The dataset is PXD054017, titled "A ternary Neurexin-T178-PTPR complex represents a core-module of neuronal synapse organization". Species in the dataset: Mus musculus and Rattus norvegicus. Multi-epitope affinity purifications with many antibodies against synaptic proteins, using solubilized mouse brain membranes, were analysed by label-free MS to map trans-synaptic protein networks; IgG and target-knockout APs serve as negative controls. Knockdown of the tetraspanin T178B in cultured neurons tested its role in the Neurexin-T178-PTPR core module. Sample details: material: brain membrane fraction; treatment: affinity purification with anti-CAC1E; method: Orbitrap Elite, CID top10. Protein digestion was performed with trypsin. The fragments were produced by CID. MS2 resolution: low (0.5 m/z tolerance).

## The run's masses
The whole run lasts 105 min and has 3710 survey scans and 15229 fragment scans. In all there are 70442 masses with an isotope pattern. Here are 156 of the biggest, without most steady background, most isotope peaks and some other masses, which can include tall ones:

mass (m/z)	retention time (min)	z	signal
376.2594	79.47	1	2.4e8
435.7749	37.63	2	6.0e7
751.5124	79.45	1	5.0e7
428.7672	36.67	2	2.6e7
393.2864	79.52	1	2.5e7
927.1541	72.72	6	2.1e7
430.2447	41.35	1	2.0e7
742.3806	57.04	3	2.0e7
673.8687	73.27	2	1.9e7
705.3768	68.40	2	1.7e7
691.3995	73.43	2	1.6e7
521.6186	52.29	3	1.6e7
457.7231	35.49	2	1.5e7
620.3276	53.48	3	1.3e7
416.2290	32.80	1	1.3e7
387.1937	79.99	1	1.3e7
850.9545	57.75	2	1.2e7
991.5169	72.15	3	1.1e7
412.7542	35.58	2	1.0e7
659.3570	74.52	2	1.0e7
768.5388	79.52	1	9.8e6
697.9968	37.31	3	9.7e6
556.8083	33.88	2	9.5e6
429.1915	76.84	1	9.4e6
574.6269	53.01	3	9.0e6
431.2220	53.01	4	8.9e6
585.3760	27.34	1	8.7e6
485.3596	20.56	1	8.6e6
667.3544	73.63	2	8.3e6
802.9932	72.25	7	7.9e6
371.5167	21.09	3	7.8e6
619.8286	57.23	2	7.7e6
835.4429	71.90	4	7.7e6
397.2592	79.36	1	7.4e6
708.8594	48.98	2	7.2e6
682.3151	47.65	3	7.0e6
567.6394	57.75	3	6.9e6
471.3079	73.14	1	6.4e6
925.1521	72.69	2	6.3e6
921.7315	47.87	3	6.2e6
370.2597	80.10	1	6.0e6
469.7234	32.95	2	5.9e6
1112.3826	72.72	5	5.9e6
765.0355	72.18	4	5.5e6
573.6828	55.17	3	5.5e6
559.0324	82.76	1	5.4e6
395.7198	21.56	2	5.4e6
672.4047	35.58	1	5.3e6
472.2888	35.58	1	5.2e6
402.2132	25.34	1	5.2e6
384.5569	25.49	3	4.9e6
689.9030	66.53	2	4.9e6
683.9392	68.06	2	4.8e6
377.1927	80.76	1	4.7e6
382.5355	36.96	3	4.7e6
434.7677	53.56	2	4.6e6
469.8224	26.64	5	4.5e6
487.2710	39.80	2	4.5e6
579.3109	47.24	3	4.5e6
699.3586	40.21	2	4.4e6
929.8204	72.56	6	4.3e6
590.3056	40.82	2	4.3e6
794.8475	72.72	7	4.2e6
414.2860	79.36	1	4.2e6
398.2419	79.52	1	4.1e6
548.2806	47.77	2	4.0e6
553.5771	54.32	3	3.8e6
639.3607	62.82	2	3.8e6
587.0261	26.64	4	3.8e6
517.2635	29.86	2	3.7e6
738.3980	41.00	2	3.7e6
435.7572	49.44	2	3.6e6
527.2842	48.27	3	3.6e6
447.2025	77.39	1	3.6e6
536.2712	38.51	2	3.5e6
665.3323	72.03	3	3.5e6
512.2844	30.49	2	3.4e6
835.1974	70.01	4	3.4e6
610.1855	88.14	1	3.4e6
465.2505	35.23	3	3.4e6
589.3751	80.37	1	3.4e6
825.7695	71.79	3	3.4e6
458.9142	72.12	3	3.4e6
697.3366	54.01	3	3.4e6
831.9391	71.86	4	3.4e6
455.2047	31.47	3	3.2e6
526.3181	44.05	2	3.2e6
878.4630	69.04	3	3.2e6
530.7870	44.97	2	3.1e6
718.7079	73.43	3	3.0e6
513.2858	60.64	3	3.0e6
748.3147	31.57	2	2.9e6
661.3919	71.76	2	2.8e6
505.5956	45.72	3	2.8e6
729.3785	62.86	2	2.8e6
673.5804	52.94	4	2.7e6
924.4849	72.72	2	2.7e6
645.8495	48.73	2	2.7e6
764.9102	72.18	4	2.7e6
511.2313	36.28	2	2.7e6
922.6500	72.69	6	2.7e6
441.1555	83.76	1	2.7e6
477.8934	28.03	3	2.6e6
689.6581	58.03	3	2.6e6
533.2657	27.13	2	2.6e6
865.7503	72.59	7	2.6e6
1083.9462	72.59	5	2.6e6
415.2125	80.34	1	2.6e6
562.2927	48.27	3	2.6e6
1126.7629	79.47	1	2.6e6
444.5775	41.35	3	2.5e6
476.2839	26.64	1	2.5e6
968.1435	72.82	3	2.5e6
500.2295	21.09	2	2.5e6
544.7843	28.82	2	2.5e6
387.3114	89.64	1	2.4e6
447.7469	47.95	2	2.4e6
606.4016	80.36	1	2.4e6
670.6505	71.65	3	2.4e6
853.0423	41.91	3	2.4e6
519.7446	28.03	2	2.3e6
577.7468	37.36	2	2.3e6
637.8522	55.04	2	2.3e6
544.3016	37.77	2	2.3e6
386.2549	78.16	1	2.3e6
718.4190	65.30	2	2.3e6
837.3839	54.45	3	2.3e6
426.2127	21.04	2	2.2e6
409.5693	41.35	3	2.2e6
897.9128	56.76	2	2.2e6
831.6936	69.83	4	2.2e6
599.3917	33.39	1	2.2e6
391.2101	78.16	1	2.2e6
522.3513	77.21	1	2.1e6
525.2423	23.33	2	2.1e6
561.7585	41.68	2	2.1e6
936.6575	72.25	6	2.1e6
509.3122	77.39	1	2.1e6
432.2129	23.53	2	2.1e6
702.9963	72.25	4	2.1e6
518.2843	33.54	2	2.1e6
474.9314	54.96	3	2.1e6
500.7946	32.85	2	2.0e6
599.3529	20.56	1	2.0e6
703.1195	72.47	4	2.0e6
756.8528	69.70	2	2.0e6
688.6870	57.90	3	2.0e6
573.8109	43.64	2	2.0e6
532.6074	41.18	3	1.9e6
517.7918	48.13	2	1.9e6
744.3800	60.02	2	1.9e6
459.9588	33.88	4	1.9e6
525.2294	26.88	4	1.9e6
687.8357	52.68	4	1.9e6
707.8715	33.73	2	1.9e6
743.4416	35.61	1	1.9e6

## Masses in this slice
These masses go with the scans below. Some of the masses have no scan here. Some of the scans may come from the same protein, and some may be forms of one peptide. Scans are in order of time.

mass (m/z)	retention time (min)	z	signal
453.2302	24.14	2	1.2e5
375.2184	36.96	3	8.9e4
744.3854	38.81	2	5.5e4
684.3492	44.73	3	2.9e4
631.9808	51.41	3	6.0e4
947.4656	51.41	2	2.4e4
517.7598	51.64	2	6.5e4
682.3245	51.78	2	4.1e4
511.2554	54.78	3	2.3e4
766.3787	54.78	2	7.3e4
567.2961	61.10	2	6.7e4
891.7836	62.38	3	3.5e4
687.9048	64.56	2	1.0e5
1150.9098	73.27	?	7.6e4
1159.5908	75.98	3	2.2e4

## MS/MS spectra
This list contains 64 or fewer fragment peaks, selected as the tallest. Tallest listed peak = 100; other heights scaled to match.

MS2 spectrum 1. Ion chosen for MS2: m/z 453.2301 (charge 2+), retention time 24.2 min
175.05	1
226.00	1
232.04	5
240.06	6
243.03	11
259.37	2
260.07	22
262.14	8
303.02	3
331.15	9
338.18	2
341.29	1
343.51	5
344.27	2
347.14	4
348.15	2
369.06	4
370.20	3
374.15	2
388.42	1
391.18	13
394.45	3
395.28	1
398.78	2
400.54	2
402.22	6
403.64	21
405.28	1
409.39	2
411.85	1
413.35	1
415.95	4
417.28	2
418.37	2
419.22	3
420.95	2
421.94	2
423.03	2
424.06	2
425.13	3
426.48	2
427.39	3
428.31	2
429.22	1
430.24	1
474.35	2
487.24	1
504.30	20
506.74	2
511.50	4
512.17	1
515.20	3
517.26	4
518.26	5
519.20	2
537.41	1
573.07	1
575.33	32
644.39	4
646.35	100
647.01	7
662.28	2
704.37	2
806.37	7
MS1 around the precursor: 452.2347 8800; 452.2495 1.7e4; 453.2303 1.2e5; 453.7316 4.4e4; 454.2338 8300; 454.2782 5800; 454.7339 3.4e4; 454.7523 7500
Peak identities:
a2: 232.04
b2-NH3: 243.03
b2: 260.07
y2: 262.14
b3: 331.15
y3: 391.18
b4: 402.22
y7(2+): 403.64
y4: 504.30
b5: 515.20
y5: 575.33
b6: 644.39
y6: 646.35
y7: 806.37
Shortlist:
- VC[Carbamidomethyl]AALESR [confident]
From: NACHT and WD repeat domain-containing protein 2 (Nwd2, Q6P5U7, Mus musculus)

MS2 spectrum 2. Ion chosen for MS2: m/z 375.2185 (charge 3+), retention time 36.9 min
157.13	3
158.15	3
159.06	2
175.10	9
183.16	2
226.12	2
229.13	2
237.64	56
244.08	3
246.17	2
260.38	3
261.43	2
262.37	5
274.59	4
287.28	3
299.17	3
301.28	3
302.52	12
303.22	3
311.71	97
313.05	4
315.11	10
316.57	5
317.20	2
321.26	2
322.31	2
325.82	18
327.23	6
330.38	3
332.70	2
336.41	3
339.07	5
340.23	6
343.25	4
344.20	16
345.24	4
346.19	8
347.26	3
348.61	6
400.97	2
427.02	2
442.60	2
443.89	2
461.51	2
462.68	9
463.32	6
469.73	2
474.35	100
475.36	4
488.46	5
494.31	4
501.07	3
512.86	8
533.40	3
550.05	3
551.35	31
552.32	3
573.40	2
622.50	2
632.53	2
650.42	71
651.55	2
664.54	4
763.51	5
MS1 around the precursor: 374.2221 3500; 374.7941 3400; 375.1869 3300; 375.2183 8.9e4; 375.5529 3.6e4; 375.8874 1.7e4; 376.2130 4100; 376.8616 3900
Peak identities:
y1-H2O: 157.13
y1-NH3: 158.15
y1: 175.10
y3(2+): 237.64
b7(2+): 325.82
y2-H2O: 343.25
y2-NH3: 344.20
y8(2+): 463.32
y3: 474.35
b5: 494.31
y9(2+): 512.86
b6: 551.35
b6+i: 552.32
y4: 573.40
b7: 650.42
b7+i: 651.55
b8: 763.51
Shortlist:
- VVHASGVIWR [confident]
From: NACHT and WD repeat domain-containing protein 2 (Nwd2, Q6P5U7, Mus musculus)

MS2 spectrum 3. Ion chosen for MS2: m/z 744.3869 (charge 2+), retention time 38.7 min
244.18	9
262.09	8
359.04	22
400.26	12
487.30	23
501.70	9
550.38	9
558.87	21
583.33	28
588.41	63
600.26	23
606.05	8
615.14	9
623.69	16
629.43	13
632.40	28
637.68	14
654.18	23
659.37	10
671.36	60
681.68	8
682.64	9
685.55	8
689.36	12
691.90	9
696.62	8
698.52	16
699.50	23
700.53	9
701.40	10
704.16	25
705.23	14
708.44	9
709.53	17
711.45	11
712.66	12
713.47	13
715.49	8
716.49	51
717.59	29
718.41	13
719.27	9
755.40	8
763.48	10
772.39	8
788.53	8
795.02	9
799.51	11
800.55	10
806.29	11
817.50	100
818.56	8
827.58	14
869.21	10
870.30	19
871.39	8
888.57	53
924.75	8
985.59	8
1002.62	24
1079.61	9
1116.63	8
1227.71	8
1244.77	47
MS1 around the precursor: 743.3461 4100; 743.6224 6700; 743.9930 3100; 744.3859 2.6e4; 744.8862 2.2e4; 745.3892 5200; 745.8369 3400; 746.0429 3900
Peak identities:
y2: 244.18
y6(2+): 359.04
y3: 400.26
y4: 487.30
y10(2+): 558.87
b5-NH3: 583.33
y5: 588.41
b5: 600.26
y11(2+): 632.40
b6: 671.36
y6: 716.49
y6+i: 717.59
b7-NH3: 755.40
b7: 772.39
y7-H2O: 799.51
y7: 817.50
y7+i: 818.56
y8: 888.57
y9-NH3: 985.59
y9: 1002.62
y10: 1116.63
b11-NH3: 1227.71
b11: 1244.77
Shortlist:
- [Gln->pyro-Glu]-QIFNNATQTSRPK [confident]
From: NACHT and WD repeat domain-containing protein 2 (Nwd2, Q6P5U7, Mus musculus)

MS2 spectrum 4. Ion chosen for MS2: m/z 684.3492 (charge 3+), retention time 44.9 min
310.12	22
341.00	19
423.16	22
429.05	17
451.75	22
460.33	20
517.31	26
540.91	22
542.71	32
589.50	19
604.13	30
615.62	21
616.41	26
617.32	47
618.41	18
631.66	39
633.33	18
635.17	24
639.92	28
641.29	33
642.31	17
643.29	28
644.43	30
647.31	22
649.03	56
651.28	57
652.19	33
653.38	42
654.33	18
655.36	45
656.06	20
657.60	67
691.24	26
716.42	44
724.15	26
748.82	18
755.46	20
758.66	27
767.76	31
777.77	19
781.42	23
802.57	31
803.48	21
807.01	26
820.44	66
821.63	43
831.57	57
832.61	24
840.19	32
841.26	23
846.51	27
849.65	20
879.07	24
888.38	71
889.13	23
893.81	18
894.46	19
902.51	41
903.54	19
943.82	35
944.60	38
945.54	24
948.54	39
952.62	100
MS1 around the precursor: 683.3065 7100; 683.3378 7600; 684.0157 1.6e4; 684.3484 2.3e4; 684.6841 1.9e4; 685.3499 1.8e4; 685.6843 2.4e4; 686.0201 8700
Peak identities:
b8(2+): 451.75
y4: 460.33
y5: 517.31
y7: 691.24
b13(2+): 724.15
b14(2+): 767.76
y8: 820.44
y8+i: 821.63
b7: 831.57
b7+i: 832.61
b16(2+): 846.51
b8: 902.51
b8+i: 903.54
y9: 948.54
b18(2+): 952.62
Shortlist:
- RDTGQC[Carbamidomethyl]LASLQESSGTIVK via the M+1 peak [confident]
From: NACHT and WD repeat domain-containing protein 2 (Nwd2, Q6P5U7, Mus musculus)

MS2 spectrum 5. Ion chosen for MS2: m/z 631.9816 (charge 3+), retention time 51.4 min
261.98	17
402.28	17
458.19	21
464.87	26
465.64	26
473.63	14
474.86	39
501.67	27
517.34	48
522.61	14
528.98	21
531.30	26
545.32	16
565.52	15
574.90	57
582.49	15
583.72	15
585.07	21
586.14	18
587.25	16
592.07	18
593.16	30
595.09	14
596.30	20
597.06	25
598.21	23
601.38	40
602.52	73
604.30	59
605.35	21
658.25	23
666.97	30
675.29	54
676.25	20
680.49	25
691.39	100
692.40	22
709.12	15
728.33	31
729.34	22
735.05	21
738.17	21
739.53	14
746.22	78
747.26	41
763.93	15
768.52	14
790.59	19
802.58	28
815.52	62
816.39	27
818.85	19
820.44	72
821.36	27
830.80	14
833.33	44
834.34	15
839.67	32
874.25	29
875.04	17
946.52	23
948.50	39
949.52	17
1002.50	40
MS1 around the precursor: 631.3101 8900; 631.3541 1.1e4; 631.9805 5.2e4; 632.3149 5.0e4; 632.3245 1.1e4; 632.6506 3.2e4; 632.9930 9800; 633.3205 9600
Peak identities:
b9-H2O(2+): 464.87
b9(2+): 473.63
y9(2+): 474.86
y5: 517.34
y10(2+): 531.30
y11(2+): 574.90
b11(2+): 602.52
y6: 604.30
y6+i: 605.35
b6-NH3: 658.25
y13(2+): 666.97
b6: 675.29
b6+i: 676.25
y7: 691.39
y7+i: 692.40
b7-H2O: 728.33
b7: 746.22
b7+i: 747.26
b15(2+): 768.52
y8: 820.44
y8+i: 821.36
b8: 833.33
b8+i: 834.34
y16(2+): 839.67
b9: 946.52
y9: 948.50
y9+i: 949.52
Shortlist:
- DTGQC[Carbamidomethyl]LASLQESSGTIVK [confident]
From: NACHT and WD repeat domain-containing protein 2 (Nwd2, Q6P5U7, Mus musculus)

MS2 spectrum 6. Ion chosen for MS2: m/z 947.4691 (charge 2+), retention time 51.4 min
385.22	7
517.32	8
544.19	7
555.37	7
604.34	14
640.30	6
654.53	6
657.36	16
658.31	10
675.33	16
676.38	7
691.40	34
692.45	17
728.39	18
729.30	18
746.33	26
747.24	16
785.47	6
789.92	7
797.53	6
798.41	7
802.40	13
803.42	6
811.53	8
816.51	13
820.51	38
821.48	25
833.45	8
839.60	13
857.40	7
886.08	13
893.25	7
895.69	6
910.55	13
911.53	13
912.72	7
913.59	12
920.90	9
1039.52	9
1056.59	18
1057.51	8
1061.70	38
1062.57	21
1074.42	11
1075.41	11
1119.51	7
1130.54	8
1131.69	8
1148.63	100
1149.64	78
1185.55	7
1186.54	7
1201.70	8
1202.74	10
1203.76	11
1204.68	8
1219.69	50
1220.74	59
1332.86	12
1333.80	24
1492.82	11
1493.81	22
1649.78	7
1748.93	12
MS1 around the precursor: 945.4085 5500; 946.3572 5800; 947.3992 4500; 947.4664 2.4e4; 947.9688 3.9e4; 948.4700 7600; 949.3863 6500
The same neutral mass as scan 5, in a different charge state and at about the same time. Shared peaks include that scan's b6, b7, b8, y5, y6, y7, y8 and y16(2+).
Peak identities:
b4-NH3: 385.22
y5: 517.32
b5-H2O: 544.19
y6: 604.34
b6-H2O: 657.36
b6: 675.33
b6+i: 676.38
y7: 691.40
y7+i: 692.45
b7-H2O: 728.39
b7: 746.33
b7+i: 747.24
y8: 820.51
y8+i: 821.48
b8: 833.45
y16(2+): 839.60
b10-H2O: 1056.59
y10: 1061.70
y10+i: 1062.57
b10: 1074.42
y11-H2O: 1130.54
y11: 1148.63
y11+i: 1149.64
b11-H2O: 1185.55
b11-NH3: 1186.54
y12-H2O: 1201.70
y12-NH3: 1202.74
y12: 1219.69
y13: 1332.86
y14: 1492.82
Shortlist:
- DTGQC[Carbamidomethyl]LASLQESSGTIVK [confident]
From: NACHT and WD repeat domain-containing protein 2 (Nwd2, Q6P5U7, Mus musculus)

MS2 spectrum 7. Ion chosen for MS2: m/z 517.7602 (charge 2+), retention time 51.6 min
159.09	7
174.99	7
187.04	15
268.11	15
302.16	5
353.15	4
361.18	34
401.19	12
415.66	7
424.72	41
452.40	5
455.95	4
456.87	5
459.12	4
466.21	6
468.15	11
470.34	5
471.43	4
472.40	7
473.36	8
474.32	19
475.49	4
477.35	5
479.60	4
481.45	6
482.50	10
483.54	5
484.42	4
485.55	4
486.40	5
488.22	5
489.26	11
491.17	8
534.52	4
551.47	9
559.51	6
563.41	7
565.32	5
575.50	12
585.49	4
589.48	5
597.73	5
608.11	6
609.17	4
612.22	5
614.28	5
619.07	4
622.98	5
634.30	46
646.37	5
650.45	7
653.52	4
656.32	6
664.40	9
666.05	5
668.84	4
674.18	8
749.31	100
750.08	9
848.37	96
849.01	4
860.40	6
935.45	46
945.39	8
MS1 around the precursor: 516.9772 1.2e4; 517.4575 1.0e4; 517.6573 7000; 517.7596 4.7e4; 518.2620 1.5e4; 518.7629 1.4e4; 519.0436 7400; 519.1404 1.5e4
Peak identities:
b2: 187.04
b3-H2O: 268.11
y2: 361.18
b4: 401.19
y6(2+): 424.72
y7(2+): 468.15
y3: 474.32
y3+i: 475.49
y4: 634.30
b6-H2O: 656.32
y5: 749.31
y6: 848.37
b7: 860.40
y7: 935.45
Shortlist:
- VSVDC[Carbamidomethyl]LWR [confident]
From: NACHT and WD repeat domain-containing protein 2 (Nwd2, Q6P5U7, Mus musculus)

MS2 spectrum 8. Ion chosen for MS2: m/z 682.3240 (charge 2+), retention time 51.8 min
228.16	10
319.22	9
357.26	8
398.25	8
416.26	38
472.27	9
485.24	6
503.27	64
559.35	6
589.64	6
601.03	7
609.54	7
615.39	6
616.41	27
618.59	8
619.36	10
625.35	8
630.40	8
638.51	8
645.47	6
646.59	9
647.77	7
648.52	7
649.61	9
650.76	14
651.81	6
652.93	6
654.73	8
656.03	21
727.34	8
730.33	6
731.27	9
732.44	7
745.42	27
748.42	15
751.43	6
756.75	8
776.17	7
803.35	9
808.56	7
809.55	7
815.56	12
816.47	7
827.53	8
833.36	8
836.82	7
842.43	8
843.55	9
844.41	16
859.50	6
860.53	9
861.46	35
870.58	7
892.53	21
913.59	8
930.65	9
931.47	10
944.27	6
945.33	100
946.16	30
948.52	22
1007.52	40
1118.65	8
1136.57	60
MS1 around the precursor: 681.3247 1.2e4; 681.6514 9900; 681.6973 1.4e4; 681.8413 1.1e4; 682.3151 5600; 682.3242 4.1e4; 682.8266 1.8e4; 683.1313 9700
Peak identities:
b2: 228.16
y3: 319.22
b3: 357.26
y4-H2O: 398.25
y4: 416.26
b4: 472.27
y5-H2O: 485.24
y5: 503.27
y6: 616.41
b5: 619.36
y11(2+): 625.35
y7-H2O: 727.34
b6-H2O: 730.33
b6-NH3: 731.27
y7: 745.42
b6: 748.42
b7-NH3: 844.41
b7: 861.46
y8: 892.53
b8-NH3: 931.47
b8: 948.52
y9: 1007.52
y10-H2O: 1118.65
y10: 1136.57
Shortlist:
- NLEDFEISPN[Deamidated]GK [fairly confident]
From: NACHT and WD repeat domain-containing protein 2 (Nwd2, Q6P5U7, Mus musculus)

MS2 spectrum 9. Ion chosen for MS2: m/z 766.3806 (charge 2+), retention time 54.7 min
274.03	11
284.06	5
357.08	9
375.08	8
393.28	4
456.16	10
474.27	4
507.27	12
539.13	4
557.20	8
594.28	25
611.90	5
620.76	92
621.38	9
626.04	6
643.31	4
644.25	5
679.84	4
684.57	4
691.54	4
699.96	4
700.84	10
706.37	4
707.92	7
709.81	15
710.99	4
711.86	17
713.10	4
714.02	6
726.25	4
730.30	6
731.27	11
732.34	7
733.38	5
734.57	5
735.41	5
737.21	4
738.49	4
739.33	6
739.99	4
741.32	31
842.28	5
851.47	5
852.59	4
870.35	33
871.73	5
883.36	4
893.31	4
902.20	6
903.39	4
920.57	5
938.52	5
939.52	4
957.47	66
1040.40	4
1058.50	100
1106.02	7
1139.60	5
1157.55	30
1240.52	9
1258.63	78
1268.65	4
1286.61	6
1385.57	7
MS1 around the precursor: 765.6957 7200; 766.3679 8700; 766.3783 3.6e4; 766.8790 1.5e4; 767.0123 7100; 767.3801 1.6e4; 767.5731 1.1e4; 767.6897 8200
Peak identities:
b2: 274.03
b3-H2O: 357.08
b3: 375.08
y3: 393.28
b4-H2O: 456.16
b4: 474.27
y5: 507.27
b5-H2O: 557.20
y6: 594.28
y12-H2O(2+): 620.76
b6-H2O: 644.25
y13-H2O(2+): 700.84
y13(2+): 709.81
y7: 741.32
y8: 870.35
b8: 938.52
y9: 957.47
y10-H2O: 1040.40
y10: 1058.50
y11: 1157.55
y12-H2O: 1240.52
y12: 1258.63
b12-H2O: 1268.65
b12: 1286.61
b13: 1385.57
Shortlist:
- IC[Carbamidomethyl]TVTSEFSGGFVK [confident]
From: NACHT and WD repeat domain-containing protein 2 (Nwd2, Q6P5U7, Mus musculus)

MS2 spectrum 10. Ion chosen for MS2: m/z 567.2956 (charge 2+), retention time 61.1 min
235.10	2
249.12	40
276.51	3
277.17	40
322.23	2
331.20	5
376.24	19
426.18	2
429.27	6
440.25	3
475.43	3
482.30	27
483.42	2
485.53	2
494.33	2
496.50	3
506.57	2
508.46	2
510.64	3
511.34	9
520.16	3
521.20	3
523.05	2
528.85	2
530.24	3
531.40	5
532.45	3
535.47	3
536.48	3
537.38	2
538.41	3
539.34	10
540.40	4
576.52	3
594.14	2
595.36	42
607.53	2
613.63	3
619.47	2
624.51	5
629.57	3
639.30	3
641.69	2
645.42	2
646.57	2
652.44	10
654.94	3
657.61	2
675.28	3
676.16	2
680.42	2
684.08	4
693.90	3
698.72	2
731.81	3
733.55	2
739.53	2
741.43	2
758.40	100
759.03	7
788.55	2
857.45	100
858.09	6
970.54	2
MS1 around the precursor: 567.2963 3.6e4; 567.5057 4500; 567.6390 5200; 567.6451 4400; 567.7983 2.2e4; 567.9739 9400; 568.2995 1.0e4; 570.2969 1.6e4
Peak identities:
a2: 249.12
b2: 277.17
y2: 322.23
b3: 376.24
y6(2+): 429.27
y3: 482.30
y3+i: 483.42
a4: 511.34
b4: 539.34
b4+i: 540.40
y4: 595.36
b5: 652.44
y5-NH3: 741.43
y5: 758.40
y6: 857.45
y7: 970.54
Shortlist:
- YLVYIC[Carbamidomethyl]FR [confident]
From: NACHT and WD repeat domain-containing protein 2 (Nwd2, Q6P5U7, Mus musculus)

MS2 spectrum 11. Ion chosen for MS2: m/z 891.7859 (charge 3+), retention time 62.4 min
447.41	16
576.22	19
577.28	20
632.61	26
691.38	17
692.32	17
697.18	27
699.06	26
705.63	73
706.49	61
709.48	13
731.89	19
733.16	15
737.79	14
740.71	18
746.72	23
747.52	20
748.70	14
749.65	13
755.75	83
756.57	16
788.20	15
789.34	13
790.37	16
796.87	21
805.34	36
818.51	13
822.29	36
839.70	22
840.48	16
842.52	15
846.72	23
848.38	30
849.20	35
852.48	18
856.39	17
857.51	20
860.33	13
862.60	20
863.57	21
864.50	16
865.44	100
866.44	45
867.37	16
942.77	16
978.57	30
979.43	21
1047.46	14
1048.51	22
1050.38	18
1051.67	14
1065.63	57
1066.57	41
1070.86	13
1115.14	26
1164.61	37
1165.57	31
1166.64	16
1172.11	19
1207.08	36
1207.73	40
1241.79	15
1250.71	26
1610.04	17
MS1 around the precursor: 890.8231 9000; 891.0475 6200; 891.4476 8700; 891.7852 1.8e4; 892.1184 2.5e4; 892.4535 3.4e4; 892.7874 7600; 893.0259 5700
Peak identities:
y4: 447.41
y11(2+) or b11(2+): 632.61
b12-H2O(2+) or y12-H2O(2+): 697.18
y6 or y12(2+): 705.63
b13-H2O(2+): 746.72
b13(2+): 755.75
b14(2+): 805.34
b15-H2O(2+): 839.70
y7: 865.44
y7+i: 866.44
y8: 978.57
y8+i: 979.43
y9-NH3: 1048.51
y9: 1065.63
y9+i: 1066.57
y10: 1164.61
y10+i: 1165.57
b21(2+): 1207.08
Shortlist:
- ISQLLITHNDQFVVSLC[Carbamidomethyl]EENASR [fairly confident]
From: NACHT and WD repeat domain-containing protein 2 (Nwd2, Q6P5U7, Mus musculus)

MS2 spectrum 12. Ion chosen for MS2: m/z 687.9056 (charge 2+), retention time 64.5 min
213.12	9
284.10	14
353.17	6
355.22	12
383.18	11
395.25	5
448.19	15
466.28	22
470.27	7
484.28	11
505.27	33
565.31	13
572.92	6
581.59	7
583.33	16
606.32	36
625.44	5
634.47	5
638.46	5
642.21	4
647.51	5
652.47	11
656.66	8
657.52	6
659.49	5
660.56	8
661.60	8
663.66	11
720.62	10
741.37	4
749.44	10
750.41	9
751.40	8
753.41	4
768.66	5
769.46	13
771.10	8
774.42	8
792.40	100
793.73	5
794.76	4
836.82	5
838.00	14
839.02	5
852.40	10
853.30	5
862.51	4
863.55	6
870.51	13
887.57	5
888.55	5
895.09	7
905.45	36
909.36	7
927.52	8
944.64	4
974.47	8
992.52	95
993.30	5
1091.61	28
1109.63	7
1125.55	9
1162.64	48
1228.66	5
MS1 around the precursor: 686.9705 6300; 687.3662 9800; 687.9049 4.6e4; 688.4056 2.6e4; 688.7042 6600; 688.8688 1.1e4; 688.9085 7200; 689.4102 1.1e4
Peak identities:
b2: 213.12
b3: 284.10
a4: 355.22
b4: 383.18
y4: 448.19
b5: 470.27
y5: 505.27
b6-H2O: 565.31
b6: 583.33
y6: 606.32
y12(2+): 638.46
b7: 769.46
y7-H2O: 774.42
y7: 792.40
b8-H2O: 852.40
b8-H2O+i: 853.30
b8: 870.51
y8-H2O: 887.57
y8: 905.45
b9: 927.52
y9-H2O: 974.47
y9: 992.52
y10: 1091.61
b11-H2O: 1109.63
y11: 1162.64
b12: 1228.66
Shortlist:
- VLAVSLWTGSITK [confident]
From: NACHT and WD repeat domain-containing protein 2 (Nwd2, Q6P5U7, Mus musculus)

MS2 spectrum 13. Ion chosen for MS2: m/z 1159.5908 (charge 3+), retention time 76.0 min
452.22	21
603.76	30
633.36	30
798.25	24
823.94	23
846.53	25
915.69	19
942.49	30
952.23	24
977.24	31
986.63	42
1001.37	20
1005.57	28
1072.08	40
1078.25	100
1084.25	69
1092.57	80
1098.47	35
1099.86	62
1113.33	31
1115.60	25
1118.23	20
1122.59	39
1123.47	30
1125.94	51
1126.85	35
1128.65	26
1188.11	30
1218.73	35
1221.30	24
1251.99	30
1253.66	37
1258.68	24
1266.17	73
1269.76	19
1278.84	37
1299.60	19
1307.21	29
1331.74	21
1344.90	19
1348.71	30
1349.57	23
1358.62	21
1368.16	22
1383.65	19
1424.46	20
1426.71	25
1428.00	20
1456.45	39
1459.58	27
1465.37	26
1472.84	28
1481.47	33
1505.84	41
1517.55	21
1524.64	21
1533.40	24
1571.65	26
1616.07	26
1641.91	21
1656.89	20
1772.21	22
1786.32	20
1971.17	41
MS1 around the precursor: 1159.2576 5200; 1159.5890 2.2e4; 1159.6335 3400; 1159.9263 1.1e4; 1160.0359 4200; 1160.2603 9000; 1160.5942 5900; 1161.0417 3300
Peak identities:
b18-H2O(2+): 977.24
y8: 1005.57
y9: 1092.57
b20(2+): 1099.86
b10: 1122.59
b10+i: 1123.47
b11: 1269.76
y10: 1278.84
b26-H2O(2+): 1456.45
b26(2+): 1465.37
y12: 1505.84
b28(2+): 1571.65
b15: 1641.91
b18: 1971.17
Shortlist:
- LIPDC[Carbamidomethyl]PDVIVFITSAETVNLWSLTDEVIC[Carbamidomethyl]R via the M+1 peak [tentative]
From: NACHT and WD repeat domain-containing protein 2 (Nwd2, Q6P5U7, Mus musculus), if the peptide is right

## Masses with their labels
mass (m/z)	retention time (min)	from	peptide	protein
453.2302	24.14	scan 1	VC[Carbamidomethyl]AALESR	Nwd2
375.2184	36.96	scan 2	VVHASGVIWR	Nwd2
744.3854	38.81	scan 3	[Gln->pyro-Glu]-QIFNNATQTSRPK	Nwd2
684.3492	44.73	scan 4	RDTGQC[Carbamidomethyl]LASLQESSGTIVK via the M+1 peak	Nwd2
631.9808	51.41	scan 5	DTGQC[Carbamidomethyl]LASLQESSGTIVK	Nwd2
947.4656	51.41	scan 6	DTGQC[Carbamidomethyl]LASLQESSGTIVK	Nwd2
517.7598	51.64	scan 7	VSVDC[Carbamidomethyl]LWR	Nwd2
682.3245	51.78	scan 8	NLEDFEISPN[Deamidated]GK	Nwd2
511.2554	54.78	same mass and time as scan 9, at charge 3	IC[Carbamidomethyl]TVTSEFSGGFVK	Nwd2
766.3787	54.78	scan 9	IC[Carbamidomethyl]TVTSEFSGGFVK	Nwd2
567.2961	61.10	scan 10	YLVYIC[Carbamidomethyl]FR	Nwd2
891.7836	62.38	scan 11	ISQLLITHNDQFVVSLC[Carbamidomethyl]EENASR	Nwd2
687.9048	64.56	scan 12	VLAVSLWTGSITK	Nwd2
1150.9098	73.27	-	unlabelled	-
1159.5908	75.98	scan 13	LIPDC[Carbamidomethyl]PDVIVFITSAETVNLWSLTDEVIC[Carbamidomethyl]R via the M+1 peak (uncertain)	Nwd2, if the peptide is right

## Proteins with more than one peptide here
- Scans 1, 2, 3, 4, 5, 6, 7, 8, 9, 10, 11 and 12: 11 peptides of NACHT and WD repeat domain-containing protein 2 (Nwd2, Q6P5U7, Mus musculus). These scans cover residues 1133-1146, 1261-1279, 1400-1422, 1459-1471, 1526-1537, 1560-1569, 1578-1585, 1664-1676, 1684-1691 and 1727-1734 of its 1742 residues. Scan 13 may belong here too.